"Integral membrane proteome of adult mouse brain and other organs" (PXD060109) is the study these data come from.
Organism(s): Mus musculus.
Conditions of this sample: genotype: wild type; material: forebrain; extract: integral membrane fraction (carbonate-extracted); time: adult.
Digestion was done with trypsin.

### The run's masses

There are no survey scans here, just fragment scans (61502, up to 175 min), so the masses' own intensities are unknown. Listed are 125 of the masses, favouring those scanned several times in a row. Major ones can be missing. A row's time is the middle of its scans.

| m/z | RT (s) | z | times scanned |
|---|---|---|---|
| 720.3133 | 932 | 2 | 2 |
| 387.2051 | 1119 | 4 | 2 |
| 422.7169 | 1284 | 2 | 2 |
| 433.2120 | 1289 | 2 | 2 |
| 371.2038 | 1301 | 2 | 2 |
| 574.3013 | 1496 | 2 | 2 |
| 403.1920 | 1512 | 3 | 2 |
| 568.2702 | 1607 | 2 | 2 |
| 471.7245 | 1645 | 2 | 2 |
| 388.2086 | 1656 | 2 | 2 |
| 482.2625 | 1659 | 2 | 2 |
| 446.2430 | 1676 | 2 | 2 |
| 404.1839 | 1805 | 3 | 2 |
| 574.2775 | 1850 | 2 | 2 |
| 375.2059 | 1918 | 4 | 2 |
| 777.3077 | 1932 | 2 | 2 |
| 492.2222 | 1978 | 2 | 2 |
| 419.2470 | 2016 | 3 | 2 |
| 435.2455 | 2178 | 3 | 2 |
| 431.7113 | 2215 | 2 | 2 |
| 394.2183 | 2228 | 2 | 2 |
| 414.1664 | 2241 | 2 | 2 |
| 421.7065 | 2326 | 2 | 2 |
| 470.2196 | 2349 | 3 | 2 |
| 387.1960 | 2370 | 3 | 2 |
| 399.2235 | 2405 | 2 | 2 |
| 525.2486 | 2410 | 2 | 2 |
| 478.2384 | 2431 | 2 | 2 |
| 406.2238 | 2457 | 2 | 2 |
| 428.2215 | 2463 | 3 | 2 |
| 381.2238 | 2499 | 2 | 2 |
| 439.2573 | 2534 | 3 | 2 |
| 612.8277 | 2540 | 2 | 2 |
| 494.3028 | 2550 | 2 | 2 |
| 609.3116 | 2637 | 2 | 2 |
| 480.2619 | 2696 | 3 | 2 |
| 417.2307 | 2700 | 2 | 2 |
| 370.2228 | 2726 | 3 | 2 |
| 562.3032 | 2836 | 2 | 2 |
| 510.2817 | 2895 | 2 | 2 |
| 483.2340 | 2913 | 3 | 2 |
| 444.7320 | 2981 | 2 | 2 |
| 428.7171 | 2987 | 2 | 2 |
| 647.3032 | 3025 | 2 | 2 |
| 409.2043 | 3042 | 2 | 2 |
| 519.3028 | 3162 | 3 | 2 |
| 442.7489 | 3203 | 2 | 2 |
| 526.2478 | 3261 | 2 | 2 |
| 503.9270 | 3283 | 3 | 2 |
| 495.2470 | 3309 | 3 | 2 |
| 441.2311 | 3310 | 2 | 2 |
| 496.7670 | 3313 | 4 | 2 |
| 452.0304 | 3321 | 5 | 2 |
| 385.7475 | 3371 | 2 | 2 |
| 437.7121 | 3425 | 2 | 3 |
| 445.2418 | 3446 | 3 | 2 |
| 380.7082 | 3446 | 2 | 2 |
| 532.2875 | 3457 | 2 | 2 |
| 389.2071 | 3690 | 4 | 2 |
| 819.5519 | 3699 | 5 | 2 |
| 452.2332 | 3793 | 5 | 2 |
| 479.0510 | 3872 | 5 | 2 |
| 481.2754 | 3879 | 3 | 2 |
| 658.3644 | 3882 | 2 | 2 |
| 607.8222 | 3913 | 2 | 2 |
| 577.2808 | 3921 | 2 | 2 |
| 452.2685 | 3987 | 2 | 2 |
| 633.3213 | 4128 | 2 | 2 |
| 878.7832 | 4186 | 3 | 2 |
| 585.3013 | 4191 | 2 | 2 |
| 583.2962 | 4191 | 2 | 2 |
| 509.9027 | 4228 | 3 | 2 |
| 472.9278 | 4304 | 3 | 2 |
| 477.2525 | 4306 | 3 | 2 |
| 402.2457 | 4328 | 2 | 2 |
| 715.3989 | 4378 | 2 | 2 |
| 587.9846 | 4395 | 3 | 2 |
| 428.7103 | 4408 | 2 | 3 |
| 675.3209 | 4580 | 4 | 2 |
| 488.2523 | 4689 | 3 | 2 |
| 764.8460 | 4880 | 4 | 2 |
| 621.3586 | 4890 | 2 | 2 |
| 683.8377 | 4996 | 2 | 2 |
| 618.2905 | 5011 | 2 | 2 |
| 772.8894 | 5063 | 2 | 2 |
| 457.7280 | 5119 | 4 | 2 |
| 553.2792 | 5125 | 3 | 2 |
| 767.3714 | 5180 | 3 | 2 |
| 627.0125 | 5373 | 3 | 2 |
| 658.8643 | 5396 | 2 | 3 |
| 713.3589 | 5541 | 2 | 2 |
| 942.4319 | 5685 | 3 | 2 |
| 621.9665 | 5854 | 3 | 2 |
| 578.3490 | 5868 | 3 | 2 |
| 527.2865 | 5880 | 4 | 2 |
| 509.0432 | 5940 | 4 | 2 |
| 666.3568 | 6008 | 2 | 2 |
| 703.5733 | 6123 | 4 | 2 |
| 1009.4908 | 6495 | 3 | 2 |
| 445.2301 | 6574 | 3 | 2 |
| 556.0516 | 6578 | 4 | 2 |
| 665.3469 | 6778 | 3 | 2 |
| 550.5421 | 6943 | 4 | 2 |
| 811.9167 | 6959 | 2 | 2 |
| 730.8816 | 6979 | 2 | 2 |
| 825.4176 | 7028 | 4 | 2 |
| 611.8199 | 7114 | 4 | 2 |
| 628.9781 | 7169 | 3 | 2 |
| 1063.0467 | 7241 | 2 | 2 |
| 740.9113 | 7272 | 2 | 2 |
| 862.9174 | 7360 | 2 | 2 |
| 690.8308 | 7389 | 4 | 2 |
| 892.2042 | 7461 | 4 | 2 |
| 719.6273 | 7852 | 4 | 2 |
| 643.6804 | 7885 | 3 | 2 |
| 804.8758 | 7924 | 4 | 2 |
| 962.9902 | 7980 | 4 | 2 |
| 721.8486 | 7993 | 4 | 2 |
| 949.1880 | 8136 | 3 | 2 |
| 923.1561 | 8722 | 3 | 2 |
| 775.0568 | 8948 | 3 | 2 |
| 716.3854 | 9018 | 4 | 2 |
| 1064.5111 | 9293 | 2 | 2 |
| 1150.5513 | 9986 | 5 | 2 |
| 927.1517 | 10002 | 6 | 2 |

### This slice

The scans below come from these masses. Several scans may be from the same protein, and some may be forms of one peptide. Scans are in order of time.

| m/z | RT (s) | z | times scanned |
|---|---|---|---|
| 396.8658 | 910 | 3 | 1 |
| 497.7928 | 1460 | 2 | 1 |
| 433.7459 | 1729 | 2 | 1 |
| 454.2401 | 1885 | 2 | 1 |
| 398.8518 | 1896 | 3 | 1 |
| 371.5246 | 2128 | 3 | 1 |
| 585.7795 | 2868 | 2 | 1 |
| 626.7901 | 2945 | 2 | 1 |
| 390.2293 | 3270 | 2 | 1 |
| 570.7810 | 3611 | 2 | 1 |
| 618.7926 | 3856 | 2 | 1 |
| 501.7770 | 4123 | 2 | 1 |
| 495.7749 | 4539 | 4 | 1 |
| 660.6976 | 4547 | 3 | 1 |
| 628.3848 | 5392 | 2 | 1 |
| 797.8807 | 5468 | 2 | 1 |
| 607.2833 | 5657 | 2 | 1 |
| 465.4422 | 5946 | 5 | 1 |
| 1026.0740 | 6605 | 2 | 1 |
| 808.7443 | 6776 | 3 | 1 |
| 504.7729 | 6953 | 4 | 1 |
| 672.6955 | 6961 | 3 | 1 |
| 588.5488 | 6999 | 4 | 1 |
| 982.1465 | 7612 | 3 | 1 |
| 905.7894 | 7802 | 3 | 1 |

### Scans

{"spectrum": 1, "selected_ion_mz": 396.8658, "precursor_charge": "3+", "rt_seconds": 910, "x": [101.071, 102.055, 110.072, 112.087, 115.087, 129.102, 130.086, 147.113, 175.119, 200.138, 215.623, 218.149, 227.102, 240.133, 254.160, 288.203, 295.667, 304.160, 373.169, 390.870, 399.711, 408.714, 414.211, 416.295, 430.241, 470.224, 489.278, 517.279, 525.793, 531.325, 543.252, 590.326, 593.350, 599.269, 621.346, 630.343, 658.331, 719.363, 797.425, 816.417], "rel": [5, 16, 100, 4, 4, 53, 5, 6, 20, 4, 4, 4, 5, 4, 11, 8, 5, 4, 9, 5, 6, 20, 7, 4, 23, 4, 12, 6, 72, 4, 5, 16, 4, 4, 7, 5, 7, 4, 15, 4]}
Peptide call: KT(+27.99)DPETGKER, probability 0.85; alternatively other, probability 0.15
Fragment annotation: 102.055 [E immonium] | 112.087 [R-NH3 immonium] | 175.119 [y1] | 227.102 [b4-NH3(2+)] | 240.133 [b2-H2O] | 295.667 [y5(2+)] | 304.160 [y2] | 373.169 [b3] | 399.711 [y7-H2O(2+)] | 408.714 [y7(2+)] | 470.224 [b4] | 489.278 [y4] | 590.326 [y5] | 599.269 [b5] | 719.363 [y6] | 816.417 [y7]

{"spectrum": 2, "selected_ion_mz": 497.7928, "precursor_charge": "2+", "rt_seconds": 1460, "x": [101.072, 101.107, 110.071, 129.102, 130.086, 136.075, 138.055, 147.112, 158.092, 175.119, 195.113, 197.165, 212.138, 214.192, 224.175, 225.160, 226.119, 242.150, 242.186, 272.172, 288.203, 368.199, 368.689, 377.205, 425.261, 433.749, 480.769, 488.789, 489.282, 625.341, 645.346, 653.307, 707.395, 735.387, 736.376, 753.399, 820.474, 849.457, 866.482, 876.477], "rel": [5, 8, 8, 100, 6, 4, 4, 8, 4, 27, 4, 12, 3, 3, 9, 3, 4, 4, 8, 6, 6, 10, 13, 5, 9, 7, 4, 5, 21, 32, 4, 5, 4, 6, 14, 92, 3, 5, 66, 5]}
Peptide call: KLQEAHLR, probability 0.99
Fragment annotation: 101.072 [Q immonium] | 101.107 [a1] | 110.071 [H immonium] | 158.092 [y1-NH3] | 175.119 [y1] | 214.192 [a2] | 224.175 [b2-H2O] | 225.160 [b2-NH3] | 242.150 [internal-LQ] | 242.186 [b2] | 288.203 [y2] | 368.199 [y6-H2O(2+)] | 368.689 [y6-NH3(2+)] | 377.205 [y6(2+)] | 425.261 [y3] | 433.749 [y7(2+)] | 488.789 [precursor-H2O(2+)] | 489.282 [precursor-NH3(2+)] | 625.341 [y5] | 735.387 [y6-H2O] | 736.376 [y6-NH3] | 753.399 [y6] | 820.474 [b7] | 849.457 [y7-NH3] | 866.482 [y7]

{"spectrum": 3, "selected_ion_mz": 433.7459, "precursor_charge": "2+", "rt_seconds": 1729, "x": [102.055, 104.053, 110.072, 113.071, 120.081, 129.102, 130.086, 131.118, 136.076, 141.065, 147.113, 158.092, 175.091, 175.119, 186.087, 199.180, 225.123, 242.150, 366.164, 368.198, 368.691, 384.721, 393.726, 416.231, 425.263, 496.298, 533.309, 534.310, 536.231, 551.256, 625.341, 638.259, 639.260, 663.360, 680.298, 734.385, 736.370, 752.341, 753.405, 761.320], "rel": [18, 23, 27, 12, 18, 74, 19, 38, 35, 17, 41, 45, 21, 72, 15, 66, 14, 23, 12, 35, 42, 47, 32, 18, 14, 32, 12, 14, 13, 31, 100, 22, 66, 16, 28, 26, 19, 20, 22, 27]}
Compared with scan 2, the neutral mass is about 128.09 Da lighter. Recurring here: that scan's y1, y3, y5 and y6.
Peptide call: LQEAHLR, probability 0.98
Fragment annotation: 102.055 [E immonium] | 110.072 [H immonium] | 158.092 [y1-NH3] | 175.119 [y1] | 225.123 [b2-NH3] | 242.150 [b2] | 368.198 [y6-H2O(2+)] | 368.691 [y6-NH3(2+)] | 425.263 [y3] | 496.298 [y4] | 625.341 [y5] | 736.370 [y6-NH3] | 753.405 [y6]

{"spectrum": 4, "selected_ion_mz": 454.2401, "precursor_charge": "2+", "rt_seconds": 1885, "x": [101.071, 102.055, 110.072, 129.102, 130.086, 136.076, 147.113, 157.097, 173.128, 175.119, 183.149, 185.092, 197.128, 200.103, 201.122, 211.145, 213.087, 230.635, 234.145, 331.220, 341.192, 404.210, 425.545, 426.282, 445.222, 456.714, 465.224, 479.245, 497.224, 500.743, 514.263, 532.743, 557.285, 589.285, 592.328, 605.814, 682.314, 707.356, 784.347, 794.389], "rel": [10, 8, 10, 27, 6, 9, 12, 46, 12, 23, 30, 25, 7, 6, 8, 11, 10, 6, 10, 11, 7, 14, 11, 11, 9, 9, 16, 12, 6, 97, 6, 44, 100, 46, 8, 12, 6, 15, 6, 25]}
Peptide call: LSDITGSSK, probability 0.90
Fragment annotation: 129.102 [y1-H2O] | 130.086 [y1-NH3] | 147.113 [y1] | 173.128 [a2] | 201.122 [b2] | 234.145 [y2] | 479.245 [y5] | 592.328 [y6] | 707.356 [y7] | 794.389 [y8]

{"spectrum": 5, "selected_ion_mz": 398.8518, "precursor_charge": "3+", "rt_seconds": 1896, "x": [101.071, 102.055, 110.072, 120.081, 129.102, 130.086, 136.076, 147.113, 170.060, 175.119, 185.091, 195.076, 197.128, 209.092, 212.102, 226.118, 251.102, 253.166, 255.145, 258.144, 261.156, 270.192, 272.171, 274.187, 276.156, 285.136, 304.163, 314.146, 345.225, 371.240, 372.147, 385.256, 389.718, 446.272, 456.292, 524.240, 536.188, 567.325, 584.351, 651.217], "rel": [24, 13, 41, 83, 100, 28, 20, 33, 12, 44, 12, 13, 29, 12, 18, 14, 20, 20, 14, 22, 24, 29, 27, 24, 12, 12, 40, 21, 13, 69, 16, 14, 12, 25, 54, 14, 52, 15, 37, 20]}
Peptide call: FHKFDEDEK, probability 0.99
Fragment annotation: 102.055 [E immonium] | 110.072 [H immonium] | 120.081 [F immonium] | 129.102 [y1-H2O] | 130.086 [y1-NH3] | 147.113 [y1] | 258.144 [y2-H2O] | 276.156 [y2] | 285.136 [b2] | 524.240 [y8(2+)]

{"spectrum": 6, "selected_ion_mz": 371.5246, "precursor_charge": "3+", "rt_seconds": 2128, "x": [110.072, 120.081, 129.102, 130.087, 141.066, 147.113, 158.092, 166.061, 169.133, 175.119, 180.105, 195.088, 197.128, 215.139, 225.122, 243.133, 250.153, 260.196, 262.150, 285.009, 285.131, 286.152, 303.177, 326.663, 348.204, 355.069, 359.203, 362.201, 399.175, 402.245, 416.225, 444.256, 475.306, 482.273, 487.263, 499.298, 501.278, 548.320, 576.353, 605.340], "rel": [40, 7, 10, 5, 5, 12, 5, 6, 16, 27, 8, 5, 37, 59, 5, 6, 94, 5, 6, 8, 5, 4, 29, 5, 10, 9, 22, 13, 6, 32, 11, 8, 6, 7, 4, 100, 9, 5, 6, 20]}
Peptide call: FHNLNAGPSR, probability 0.99
Fragment annotation: 110.072 [H immonium] | 120.081 [F immonium] | 158.092 [y1-NH3] | 175.119 [y1] | 180.105 [y3(2+)] | 262.150 [y2] | 285.131 [b2] | 359.203 [y3] | 399.175 [b3] | 416.225 [y4] | 487.263 [y5]

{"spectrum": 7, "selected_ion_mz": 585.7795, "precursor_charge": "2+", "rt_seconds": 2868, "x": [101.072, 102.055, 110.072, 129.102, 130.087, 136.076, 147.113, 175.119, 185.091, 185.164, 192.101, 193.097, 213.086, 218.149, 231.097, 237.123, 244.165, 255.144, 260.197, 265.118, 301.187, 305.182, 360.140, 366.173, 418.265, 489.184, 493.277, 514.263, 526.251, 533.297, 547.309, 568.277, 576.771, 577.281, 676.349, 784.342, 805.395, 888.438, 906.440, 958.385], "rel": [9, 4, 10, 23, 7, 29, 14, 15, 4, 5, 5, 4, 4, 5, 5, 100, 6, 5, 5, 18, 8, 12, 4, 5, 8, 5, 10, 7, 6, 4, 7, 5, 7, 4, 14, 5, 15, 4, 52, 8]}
Peptide call: TYTEEELSAK, probability 0.99
Fragment annotation: 102.055 [E immonium] | 129.102 [y1-H2O] | 130.087 [y1-NH3] | 136.076 [Y immonium] | 147.113 [y1] | 213.086 [internal-TE-H2O] | 218.149 [y2] | 231.097 [internal-TE] | 237.123 [a2] | 265.118 [b2] | 305.182 [y3] | 360.140 [internal-TEE] | 418.265 [y4] | 489.184 [internal-TEEE] | 526.251 [y9-H2O(2+)] | 547.309 [y5] | 576.771 [precursor-H2O(2+)] | 676.349 [y6] | 805.395 [y7] | 888.438 [y8-H2O] | 906.440 [y8]

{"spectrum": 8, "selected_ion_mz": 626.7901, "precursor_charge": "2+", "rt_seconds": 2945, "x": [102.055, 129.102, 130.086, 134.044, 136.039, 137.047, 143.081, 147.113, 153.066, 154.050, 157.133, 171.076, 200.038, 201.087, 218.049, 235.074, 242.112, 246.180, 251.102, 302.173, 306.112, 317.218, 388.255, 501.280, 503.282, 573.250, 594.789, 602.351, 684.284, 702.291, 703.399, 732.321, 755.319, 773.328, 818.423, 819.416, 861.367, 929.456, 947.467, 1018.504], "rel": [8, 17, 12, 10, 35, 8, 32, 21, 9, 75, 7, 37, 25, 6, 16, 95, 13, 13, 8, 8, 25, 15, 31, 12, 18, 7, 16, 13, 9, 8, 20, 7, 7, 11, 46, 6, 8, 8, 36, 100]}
Peptide call: SM(+15.99)AEDTVDAAVK, probability 0.99
Fragment annotation: 102.055 [E immonium] | 129.102 [y1-H2O] | 130.086 [y1-NH3] | 143.081 [internal-AA] | 147.113 [y1] | 171.076 [b2-CH4SO] | 201.087 [internal-AE] | 235.074 [b2] | 242.112 [b3-CH4SO] | 246.180 [y2] | 306.112 [b3] | 317.218 [y3] | 388.255 [y4] | 503.282 [y5] | 594.789 [precursor-CH4SO(2+)] | 602.351 [y6] | 703.399 [y7] | 818.423 [y8] | 929.456 [y9-H2O] | 947.467 [y9] | 1018.504 [y10]

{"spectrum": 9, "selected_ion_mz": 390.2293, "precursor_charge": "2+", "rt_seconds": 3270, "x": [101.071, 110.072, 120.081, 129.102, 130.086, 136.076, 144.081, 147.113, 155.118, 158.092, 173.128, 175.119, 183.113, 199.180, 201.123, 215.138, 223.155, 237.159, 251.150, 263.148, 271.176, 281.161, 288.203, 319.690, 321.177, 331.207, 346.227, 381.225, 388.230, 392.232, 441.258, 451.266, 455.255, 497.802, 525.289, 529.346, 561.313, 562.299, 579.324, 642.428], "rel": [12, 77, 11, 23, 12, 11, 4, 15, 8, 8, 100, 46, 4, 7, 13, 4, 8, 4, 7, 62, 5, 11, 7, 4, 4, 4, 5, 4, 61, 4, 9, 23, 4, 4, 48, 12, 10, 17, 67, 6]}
Peptide call: (+27.99)-LIHGGVR, probability 0.85; alternatively other, probability 0.15
Fragment annotation: 110.072 [H immonium] | 158.092 [y1-NH3] | 175.119 [y1] | 223.155 [internal-IH-CO] | 237.159 [b2-H2O] | 251.150 [internal-IH] | 263.148 [y5(2+)] | 319.690 [y6(2+)] | 331.207 [y3] | 381.225 [precursor-H2O(2+)] | 388.230 [y4] | 392.232 [b3] | 525.289 [y5]

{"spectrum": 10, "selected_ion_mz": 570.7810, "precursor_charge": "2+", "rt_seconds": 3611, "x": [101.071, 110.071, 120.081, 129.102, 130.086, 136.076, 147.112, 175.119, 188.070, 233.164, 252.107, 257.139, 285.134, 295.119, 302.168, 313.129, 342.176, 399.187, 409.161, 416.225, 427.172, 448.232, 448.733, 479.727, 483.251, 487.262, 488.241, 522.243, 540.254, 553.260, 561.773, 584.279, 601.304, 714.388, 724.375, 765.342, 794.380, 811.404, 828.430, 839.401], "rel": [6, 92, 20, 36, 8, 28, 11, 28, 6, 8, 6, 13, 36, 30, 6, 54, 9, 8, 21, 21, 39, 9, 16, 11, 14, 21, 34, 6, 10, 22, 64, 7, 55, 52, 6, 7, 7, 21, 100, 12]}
Relative to scan 6, this peptide measures about 28.00 Da heavier. Recurring here: scan 6's y1, y4 and y5. Shifted by that mass: scan 6's b2 to 313.129, b3 to 427.172.
Peptide call: (+27.99)-FHNLNAGPSR, probability 0.90
Fragment annotation: 110.071 [H immonium] | 120.081 [F immonium] | 175.119 [y1] | 252.107 [internal-HN] | 285.134 [a2] | 295.119 [b2-H2O] | 313.129 [b2] | 342.176 [y3-NH3] | 409.161 [b3-H2O] | 416.225 [y4] | 427.172 [b3] | 483.251 [y9(2+)] | 487.262 [y5] | 522.243 [b4-H2O] | 540.254 [b4] | 561.773 [precursor-H2O(2+)] | 584.279 [y6-NH3] | 601.304 [y6] | 714.388 [y7] | 811.404 [y8-NH3] | 828.430 [y8]

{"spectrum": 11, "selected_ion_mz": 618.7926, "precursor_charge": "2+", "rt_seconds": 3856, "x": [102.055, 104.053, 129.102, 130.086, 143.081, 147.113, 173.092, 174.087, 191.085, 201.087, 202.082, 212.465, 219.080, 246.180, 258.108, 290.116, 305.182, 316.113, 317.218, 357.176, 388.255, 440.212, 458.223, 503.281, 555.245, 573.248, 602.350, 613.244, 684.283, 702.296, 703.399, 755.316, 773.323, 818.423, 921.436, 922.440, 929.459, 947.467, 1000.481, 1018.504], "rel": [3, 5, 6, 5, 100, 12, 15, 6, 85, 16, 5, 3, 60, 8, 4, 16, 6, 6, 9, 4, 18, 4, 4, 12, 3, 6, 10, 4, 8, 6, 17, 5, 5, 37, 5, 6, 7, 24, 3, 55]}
Compared with scan 8, the neutral mass is about 16.00 Da lighter. Recurring here: that scan's y3, y4, y5, y6, y7, y8, y9 and y10. Moved by the same mass: that scan's b2 to 219.080, b3 to 290.116.
Peptide call: SMAEDTVDAAVK, probability 0.99
Fragment annotation: 102.055 [E immonium] | 104.053 [M immonium] | 129.102 [y1-H2O] | 130.086 [y1-NH3] | 143.081 [internal-AA] | 147.113 [y1] | 173.092 [internal-AE-CO] | 191.085 [a2] | 201.087 [internal-AE] | 219.080 [b2] | 246.180 [y2] | 258.108 [internal-DAA] | 290.116 [b3] | 316.113 [internal-AED] | 317.218 [y3] | 357.176 [internal-VDAA] | 388.255 [y4] | 503.281 [y5] | 602.350 [y6] | 703.399 [y7] | 818.423 [y8] | 929.459 [y9-H2O] | 947.467 [y9] | 1018.504 [y10]

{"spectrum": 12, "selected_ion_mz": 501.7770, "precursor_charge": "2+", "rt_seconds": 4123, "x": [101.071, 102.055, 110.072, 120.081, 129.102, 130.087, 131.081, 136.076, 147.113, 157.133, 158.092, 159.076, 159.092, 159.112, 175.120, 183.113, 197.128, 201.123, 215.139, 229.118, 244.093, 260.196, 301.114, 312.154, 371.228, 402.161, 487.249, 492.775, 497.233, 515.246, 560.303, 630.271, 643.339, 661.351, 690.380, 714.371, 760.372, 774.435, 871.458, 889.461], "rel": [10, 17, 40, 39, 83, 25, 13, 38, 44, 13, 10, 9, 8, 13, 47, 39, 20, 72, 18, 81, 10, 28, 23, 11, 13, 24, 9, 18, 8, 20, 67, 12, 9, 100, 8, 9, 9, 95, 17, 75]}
Peptide call: LDLTGNEIK, probability 0.99
Fragment annotation: 102.055 [E immonium] | 129.102 [y1-H2O] | 130.087 [y1-NH3] | 131.081 [internal-TG-CO] | 147.113 [y1] | 159.076 [internal-TG] | 197.128 [internal-LT-H2O] | 201.123 [a2] | 215.139 [internal-LT] | 229.118 [b2] | 244.093 [internal-NE] | 260.196 [y2] | 301.114 [internal-GNE] | 371.228 [y3-H2O] | 402.161 [internal-TGNE] | 492.775 [precursor-H2O(2+)] | 560.303 [y5] | 643.339 [y6-H2O] | 661.351 [y6] | 774.435 [y7] | 871.458 [y8-H2O] | 889.461 [y8]

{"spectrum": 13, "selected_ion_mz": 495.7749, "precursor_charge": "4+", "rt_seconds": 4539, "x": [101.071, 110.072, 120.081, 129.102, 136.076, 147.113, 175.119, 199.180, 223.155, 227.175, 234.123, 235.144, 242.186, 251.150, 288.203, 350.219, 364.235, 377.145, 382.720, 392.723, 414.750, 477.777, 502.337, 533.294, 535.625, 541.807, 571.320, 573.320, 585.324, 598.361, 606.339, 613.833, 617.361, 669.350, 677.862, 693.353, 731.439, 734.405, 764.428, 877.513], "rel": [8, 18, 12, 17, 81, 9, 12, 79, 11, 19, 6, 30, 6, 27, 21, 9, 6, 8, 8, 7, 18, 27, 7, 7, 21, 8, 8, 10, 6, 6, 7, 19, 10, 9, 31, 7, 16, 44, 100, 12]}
Peptide call: YVLHIQGSQGIGRPGEIR, probability 0.99
Fragment annotation: 101.071 [Q immonium] | 110.072 [H immonium] | 136.076 [Y immonium] | 175.119 [y1] | 223.155 [internal-LH-CO] | 235.144 [a2] | 251.150 [internal-LH] | 288.203 [y2] | 350.219 [internal-VLH] | 364.235 [internal-LHI] | 392.723 [y7(2+)] | 477.777 [y9(2+)] | 533.294 [y10-NH3(2+)] | 535.625 [y15(3+)] | 541.807 [y10(2+)] | 571.320 [y5] | 573.320 [y16(3+)] | 585.324 [y11(2+)] | 606.339 [y17(3+)] | 613.833 [y12(2+)] | 669.350 [y13-NH3(2+)] | 677.862 [y13(2+)] | 734.405 [y14(2+)]

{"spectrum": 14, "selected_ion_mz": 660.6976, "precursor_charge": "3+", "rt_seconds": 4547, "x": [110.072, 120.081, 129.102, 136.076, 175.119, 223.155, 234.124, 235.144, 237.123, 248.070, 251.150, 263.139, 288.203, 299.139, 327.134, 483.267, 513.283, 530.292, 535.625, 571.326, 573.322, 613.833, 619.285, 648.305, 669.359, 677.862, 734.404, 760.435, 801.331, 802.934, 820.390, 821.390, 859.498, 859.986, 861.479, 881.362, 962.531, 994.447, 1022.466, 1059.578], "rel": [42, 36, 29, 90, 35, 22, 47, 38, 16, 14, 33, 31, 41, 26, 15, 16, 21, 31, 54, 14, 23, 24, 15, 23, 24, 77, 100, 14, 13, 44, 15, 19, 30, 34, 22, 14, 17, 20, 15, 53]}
The same neutral mass as scan 13, in a different charge state and at about the same time. The peaks in common include that scan's y1, y2, y12(2+), y13(2+), y14(2+), y15(3+) and y16(3+).
Peptide call: YVLHIQGSQGIGRPGEIR, probability 0.90
Fragment annotation: 110.072 [H immonium] | 136.076 [Y immonium] | 175.119 [y1] | 223.155 [internal-LH-CO] | 235.144 [a2] | 251.150 [internal-LH] | 263.139 [b2] | 288.203 [y2] | 513.283 [b4] | 535.625 [y15(3+)] | 573.322 [y16(3+)] | 613.833 [y12(2+)] | 677.862 [y13(2+)] | 734.404 [y14(2+)] | 802.934 [y15(2+)]

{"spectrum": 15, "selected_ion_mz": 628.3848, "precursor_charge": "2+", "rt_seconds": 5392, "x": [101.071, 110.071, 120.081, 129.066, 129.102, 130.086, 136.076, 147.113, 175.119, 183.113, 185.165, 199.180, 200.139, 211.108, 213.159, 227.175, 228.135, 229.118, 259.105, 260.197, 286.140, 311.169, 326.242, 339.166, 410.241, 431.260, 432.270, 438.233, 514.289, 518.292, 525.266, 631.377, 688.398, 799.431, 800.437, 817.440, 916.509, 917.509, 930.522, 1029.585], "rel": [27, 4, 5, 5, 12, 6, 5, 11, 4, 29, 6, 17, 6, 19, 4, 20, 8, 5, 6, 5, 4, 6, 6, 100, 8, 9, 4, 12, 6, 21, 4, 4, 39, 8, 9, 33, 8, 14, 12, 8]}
Peptide call: LLVLEGQAATLK, probability 0.99
Fragment annotation: 101.071 [Q immonium] | 129.102 [y1-H2O] | 130.086 [y1-NH3] | 147.113 [y1] | 199.180 [a2] | 227.175 [b2] | 260.197 [y2] | 326.242 [b3] | 631.377 [y6] | 688.398 [y7] | 799.431 [y8-H2O] | 817.440 [y8] | 930.522 [y9] | 1029.585 [y10]

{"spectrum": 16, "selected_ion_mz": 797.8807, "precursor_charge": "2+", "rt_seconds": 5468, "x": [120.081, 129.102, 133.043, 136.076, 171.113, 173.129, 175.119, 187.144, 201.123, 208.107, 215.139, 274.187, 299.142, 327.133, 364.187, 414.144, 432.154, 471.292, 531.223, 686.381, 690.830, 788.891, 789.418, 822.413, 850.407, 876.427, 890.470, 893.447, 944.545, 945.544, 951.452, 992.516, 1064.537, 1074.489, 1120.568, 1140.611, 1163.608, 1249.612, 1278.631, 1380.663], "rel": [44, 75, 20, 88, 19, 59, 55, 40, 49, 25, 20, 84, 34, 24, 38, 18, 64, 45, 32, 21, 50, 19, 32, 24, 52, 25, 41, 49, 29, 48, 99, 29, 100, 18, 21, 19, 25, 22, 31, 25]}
Peptide call: (+27.99)-C(+57.02)KDVLTGQEFDVR, probability 0.75; alternatively C(+57.02)K(+27.99)DVLTGQEFDVR, probability 0.15
The peaks do not settle the modification site.
Fragment annotation (first sequence): 120.081 [F immonium] | 133.043 [C(cam) immonium] | 175.119 [y1] | 274.187 [y2] | 414.144 [b3-H2O] | 432.154 [b3] | 531.223 [b4] | 850.407 [y7] | 951.452 [y8] | 1064.537 [y9] | 1163.608 [y10] | 1278.631 [y11]

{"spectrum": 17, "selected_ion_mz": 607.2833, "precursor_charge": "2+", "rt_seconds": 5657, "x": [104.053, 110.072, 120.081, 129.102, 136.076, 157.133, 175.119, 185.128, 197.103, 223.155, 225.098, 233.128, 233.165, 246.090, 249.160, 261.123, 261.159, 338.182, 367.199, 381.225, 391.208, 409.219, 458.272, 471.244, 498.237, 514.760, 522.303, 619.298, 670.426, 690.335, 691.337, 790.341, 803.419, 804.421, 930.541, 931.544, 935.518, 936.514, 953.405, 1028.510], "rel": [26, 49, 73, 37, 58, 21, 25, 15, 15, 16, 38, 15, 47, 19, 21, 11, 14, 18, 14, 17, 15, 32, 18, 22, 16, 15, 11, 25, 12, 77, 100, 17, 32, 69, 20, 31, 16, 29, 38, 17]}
Peptide call: FLYYEMGYK, probability 0.99
Fragment annotation: 104.053 [M immonium] | 120.081 [F immonium] | 129.102 [y1-H2O] | 136.076 [Y immonium] | 233.165 [a2] | 261.159 [b2] | 367.199 [y3] | 498.237 [y4] | 790.341 [y6] | 953.405 [y7]

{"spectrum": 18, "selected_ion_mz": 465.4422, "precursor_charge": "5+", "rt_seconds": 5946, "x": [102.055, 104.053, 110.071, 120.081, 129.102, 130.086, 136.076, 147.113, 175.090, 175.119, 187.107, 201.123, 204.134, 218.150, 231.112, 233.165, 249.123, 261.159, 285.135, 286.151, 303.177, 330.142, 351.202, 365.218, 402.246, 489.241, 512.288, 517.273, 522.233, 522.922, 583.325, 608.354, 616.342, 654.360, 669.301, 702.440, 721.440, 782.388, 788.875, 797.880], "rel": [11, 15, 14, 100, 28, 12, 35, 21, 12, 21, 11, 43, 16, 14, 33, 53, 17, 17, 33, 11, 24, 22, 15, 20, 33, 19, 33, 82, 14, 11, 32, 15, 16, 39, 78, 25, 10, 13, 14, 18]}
Peptide call: FHKFDEDEKGFITIVDVQR, probability 0.90
Fragment annotation: 102.055 [E immonium] | 110.071 [H immonium] | 120.081 [F immonium] | 175.119 [y1] | 285.135 [b2] | 286.151 [y2-NH3] | 303.177 [y2] | 365.218 [y6(2+)] | 402.246 [y3] | 517.273 [y4] | 616.342 [y5] | 788.875 [b13-H2O(2+)] | 797.880 [b13(2+)]

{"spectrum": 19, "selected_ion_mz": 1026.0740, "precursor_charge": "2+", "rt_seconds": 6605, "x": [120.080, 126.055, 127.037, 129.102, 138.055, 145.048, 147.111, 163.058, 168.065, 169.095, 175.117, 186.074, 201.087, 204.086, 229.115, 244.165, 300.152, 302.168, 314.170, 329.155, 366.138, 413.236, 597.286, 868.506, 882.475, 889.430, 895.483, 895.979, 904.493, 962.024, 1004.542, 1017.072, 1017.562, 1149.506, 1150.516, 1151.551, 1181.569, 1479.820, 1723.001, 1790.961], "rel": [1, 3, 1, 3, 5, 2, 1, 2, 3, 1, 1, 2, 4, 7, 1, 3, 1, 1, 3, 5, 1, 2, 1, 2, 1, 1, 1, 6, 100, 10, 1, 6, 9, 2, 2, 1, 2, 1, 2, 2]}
Peptide call: RGDVLAAWSGIRPLVTDPK, probability 0.60; alternatively other, probability 0.40
Fragment annotation: 129.102 [y1-H2O] | 147.111 [y1] | 244.165 [y2] | 329.155 [b3] | 895.483 [b17-H2O(2+)] | 895.979 [b17-NH3(2+)] | 904.493 [b17(2+)] | 1017.072 [precursor-H2O(2+)] | 1017.562 [precursor-NH3(2+)] | 1723.001 [y16] | 1790.961 [b17-NH3]

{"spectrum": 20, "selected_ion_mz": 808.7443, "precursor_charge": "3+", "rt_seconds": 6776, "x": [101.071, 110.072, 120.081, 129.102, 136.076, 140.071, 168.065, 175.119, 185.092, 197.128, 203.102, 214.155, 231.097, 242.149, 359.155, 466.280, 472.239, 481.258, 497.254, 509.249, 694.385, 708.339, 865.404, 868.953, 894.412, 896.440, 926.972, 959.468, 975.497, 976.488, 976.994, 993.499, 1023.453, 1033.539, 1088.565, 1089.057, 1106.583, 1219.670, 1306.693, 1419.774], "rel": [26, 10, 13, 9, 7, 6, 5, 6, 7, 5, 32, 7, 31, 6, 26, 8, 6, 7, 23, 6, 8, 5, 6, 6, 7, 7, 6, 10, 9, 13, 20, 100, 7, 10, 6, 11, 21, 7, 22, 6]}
Peptide call: TEQLTDSTEISLLPSDIDRYK, probability 0.99
Fragment annotation: 101.071 [Q immonium] | 129.102 [y1-H2O] | 136.076 [Y immonium] | 185.092 [internal-PS] | 203.102 [a2] | 214.155 [internal-QL-CO] | 231.097 [b2] | 242.149 [internal-QL] | 359.155 [b3] | 466.280 [y3] | 472.239 [b4] | 497.254 [y8(2+)] | 694.385 [y5] | 868.953 [y15(2+)] | 896.440 [y7] | 975.497 [y8-H2O] | 976.994 [y17(2+)] | 993.499 [y8] | 1033.539 [y18(2+)] | 1088.565 [y9-H2O] | 1089.057 [y19-NH3(2+)] | 1106.583 [y9] | 1219.670 [y10] | 1306.693 [y11] | 1419.774 [y12]

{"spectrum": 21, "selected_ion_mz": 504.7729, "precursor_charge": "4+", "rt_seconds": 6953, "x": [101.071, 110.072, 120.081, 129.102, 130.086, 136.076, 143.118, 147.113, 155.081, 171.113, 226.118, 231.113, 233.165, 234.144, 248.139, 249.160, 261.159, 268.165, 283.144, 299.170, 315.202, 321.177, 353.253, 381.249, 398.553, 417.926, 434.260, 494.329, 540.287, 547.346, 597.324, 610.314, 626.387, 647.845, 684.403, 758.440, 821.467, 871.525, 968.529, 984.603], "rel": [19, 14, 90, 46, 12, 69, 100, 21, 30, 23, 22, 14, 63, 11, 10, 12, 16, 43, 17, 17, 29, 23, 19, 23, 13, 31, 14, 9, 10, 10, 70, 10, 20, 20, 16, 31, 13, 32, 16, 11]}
Peptide call: GIQFYLTPQFHHLLSSK, probability 0.99
Fragment annotation: 101.071 [Q immonium] | 110.072 [H immonium] | 120.081 [F immonium] | 129.102 [y1-H2O] | 130.086 [y1-NH3] | 136.076 [Y immonium] | 143.118 [a2] | 147.113 [y1] | 171.113 [b2] | 226.118 [internal-PQ] | 234.144 [y2] | 299.170 [b3] | 321.177 [y3] | 398.553 [y10(3+)] | 434.260 [y4] | 540.287 [y9-NH3(2+)] | 547.346 [y5] | 597.324 [y10(2+)] | 647.845 [y11(2+)] | 684.403 [y6] | 821.467 [y7] | 968.529 [y8]
Probably co-isolated: IFPGLILSDIKPAK (3+), giving 261.159 [b2] | 315.202 [y3] | 758.440 [y7] | 871.525 [y8] | 984.603 [y9]

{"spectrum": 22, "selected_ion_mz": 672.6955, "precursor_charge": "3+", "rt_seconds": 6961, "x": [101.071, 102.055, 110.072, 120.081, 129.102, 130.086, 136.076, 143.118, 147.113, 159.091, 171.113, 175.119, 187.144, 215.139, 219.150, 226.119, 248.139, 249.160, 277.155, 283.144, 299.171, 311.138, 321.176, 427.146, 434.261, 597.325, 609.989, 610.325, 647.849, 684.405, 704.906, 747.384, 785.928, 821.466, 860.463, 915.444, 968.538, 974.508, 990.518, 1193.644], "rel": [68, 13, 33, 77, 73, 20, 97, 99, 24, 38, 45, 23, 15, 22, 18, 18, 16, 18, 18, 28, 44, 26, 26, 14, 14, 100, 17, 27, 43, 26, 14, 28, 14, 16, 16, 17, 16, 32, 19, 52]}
The same neutral mass as scan 21, at another charge and at about the same time. Shared peaks include scan 21's y1, y3, y4, y6, y7, y8, y10(2+) and y11(2+).
Peptide call: GIQFYLTPQFHHLLSSK, probability 0.99
Fragment annotation: 101.071 [Q immonium] | 110.072 [H immonium] | 120.081 [F immonium] | 129.102 [y1-H2O] | 130.086 [y1-NH3] | 136.076 [Y immonium] | 143.118 [a2] | 147.113 [y1] | 171.113 [b2] | 187.144 [internal-LT-CO] | 215.139 [internal-LT] | 226.119 [internal-PQ] | 249.160 [internal-YL-CO] | 277.155 [internal-YL] | 283.144 [internal-FY-CO] | 299.171 [b3] | 311.138 [internal-FY] | 321.176 [y3] | 434.261 [y4] | 597.325 [y10(2+)] | 647.849 [y11(2+)] | 684.405 [y6] | 785.928 [y13(2+)] | 821.466 [y7] | 968.538 [y8] | 1193.644 [y10]

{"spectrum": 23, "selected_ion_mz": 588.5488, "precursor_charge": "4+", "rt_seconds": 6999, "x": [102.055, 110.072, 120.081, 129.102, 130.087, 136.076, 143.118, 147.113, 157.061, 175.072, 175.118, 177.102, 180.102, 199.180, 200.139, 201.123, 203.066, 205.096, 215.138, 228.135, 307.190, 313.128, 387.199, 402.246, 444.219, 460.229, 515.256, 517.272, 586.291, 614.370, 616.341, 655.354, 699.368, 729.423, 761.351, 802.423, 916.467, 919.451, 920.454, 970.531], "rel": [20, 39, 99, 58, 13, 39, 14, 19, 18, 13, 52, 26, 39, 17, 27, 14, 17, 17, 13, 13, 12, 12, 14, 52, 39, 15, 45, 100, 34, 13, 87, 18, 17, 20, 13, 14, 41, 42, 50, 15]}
Peptide call: (+27.99)-FHKFDEDEKGFITIVDVQR, probability 0.35; alternatively other, probability 0.65
Fragment annotation: 102.055 [E immonium] | 110.072 [H immonium] | 120.081 [F immonium] | 175.118 [y1] | 313.128 [b2] | 402.246 [y3] | 517.272 [y4] | 616.341 [y5] | 729.423 [y6] | 761.351 [b12(2+)]

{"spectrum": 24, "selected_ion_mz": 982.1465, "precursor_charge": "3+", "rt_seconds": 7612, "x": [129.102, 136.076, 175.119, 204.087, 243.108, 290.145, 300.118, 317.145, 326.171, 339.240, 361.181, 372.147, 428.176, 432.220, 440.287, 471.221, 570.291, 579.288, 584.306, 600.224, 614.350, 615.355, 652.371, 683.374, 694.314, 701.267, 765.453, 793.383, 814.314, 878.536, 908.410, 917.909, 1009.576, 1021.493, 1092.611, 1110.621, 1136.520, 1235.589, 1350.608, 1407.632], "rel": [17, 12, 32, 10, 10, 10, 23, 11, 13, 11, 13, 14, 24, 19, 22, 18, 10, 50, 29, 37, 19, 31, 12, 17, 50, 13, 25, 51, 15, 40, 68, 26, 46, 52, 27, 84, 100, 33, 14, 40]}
Peptide call: KPITPDLLMTPSDQGDVDLDVDFAADR, probability 0.99
Fragment annotation: 175.119 [y1] | 290.145 [y2] | 300.118 [internal-PSD] | 326.171 [internal-PDL] | 339.240 [b3] | 361.181 [y3] | 428.176 [internal-PSDQ] | 432.220 [y4] | 440.287 [b4] | 579.288 [y5] | 600.224 [internal-PSDQGD] | 652.371 [b6] | 694.314 [y6] | 765.453 [b7] | 793.383 [y7] | 878.536 [b8] | 908.410 [y8] | 917.909 [y17(2+)] | 1009.576 [b9] | 1021.493 [y9] | 1092.611 [b10-H2O] | 1110.621 [b10] | 1136.520 [y10] | 1235.589 [y11] | 1350.608 [y12] | 1407.632 [y13]

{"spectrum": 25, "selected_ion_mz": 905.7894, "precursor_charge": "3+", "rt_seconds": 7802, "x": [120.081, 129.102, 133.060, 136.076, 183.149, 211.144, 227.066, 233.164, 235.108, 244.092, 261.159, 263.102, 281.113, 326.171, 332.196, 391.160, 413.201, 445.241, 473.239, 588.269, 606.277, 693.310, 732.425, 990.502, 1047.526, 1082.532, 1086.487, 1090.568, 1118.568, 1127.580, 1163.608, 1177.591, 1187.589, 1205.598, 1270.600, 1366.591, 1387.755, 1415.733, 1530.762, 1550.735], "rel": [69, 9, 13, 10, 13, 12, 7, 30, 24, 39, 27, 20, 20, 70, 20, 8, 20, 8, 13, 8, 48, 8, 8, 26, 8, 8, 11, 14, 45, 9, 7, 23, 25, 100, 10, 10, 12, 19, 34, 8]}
Peptide call: DQFASFSQLTWLHLDHNQISTVK, probability 0.60; alternatively other, probability 0.40
Fragment annotation: 120.081 [F immonium] | 129.102 [y1-H2O] | 227.066 [b2-NH3] | 244.092 [b2] | 391.160 [b3] | 1118.568 [y19-H2O(2+)] | 1127.580 [y19(2+)] | 1387.755 [y12-NH3]
Probably co-isolated: FLALMREEGASPLDFD (2+), giving 261.159 [b2] | 281.113 [y2] | 332.196 [b3] | 606.277 [y5] | 693.310 [y6] | 732.425 [b6] | 990.502 [b8] | 1047.526 [b9] | 1205.598 [b11] | 1366.591 [y12] | 1415.733 [b13] | 1530.762 [b14]

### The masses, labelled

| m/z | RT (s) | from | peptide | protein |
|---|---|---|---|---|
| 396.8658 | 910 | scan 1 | KT(+27.99)DPETGKER | Gpd2 |
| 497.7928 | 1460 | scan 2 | KLQEAHLR | Slc6a7 |
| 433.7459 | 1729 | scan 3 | LQEAHLR | Slc6a7 |
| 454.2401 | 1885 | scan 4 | LSDITGSSK | Lrfn2 |
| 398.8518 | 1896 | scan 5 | FHKFDEDEK | Gpd2 |
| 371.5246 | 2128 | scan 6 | FHNLNAGPSR | Gpd2 |
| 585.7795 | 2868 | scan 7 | TYTEEELSAK | Mical3 |
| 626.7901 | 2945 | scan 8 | SM(+15.99)AEDTVDAAVK | Gpd2 |
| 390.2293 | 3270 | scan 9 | (+27.99)-LIHGGVR | Gpd2 |
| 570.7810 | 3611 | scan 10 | (+27.99)-FHNLNAGPSR | Gpd2 |
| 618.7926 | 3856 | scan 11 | SMAEDTVDAAVK | Gpd2 |
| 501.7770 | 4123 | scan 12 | LDLTGNEIK | Lrrtm2 |
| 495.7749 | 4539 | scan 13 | YVLHIQGSQGIGRPGEIR | Slc6a7 |
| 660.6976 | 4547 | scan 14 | YVLHIQGSQGIGRPGEIR | Slc6a7 |
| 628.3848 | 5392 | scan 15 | LLVLEGQAATLK | Lrfn2 |
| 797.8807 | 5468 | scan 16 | (+27.99)-C(+57.02)KDVLTGQEFDVR (site uncertain) | Gpd2 |
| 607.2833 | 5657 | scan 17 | FLYYEMGYK | Gpd2 |
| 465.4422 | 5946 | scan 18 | FHKFDEDEKGFITIVDVQR | Gpd2 |
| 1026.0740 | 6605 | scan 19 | RGDVLAAWSGIRPLVTDPK (uncertain) | Gpd2, if the peptide is right |
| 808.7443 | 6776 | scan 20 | TEQLTDSTEISLLPSDIDRYK | Gpd2 |
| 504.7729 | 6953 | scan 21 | GIQFYLTPQFHHLLSSK | Slc6a7 |
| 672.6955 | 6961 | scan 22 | GIQFYLTPQFHHLLSSK | Slc6a7 |
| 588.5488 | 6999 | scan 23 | (+27.99)-FHKFDEDEKGFITIVDVQR (only a guess) | Gpd2, if the peptide is right |
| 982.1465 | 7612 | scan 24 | KPITPDLLMTPSDQGDVDLDVDFAADR | Slc6a7 |
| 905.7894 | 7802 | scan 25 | DQFASFSQLTWLHLDHNQISTVK (uncertain) | Lrrtm2, if the peptide is right |

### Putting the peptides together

- Scans 1, 5, 6, 8, 9, 10, 11, 16, 17, 18 and 20: 9 peptides of Glycerol-3-phosphate dehydrogenase, mitochondrial (Gpd2, Q64521). These scans cover residues 114-120, 255-264, 270-282, 442-463, 598-606, 609-629 and 632-650 of its 727 residues. Scans 19 and 23 may belong here too.
- Scans 2, 3, 13, 14, 21, 22 and 24: 5 peptides of Sodium-dependent proline transporter (Slc6a7, Q6PGE7). These scans cover residues 3-37, 197-214 and 270-286 of its 637 residues.
- Scans 4 and 15: 2 peptides of Leucine-rich repeat and fibronectin type-III domain-containing protein 2 (Lrfn2, Q80TG9). These scans cover residues 298-309 and 396-404 of its 788 residues.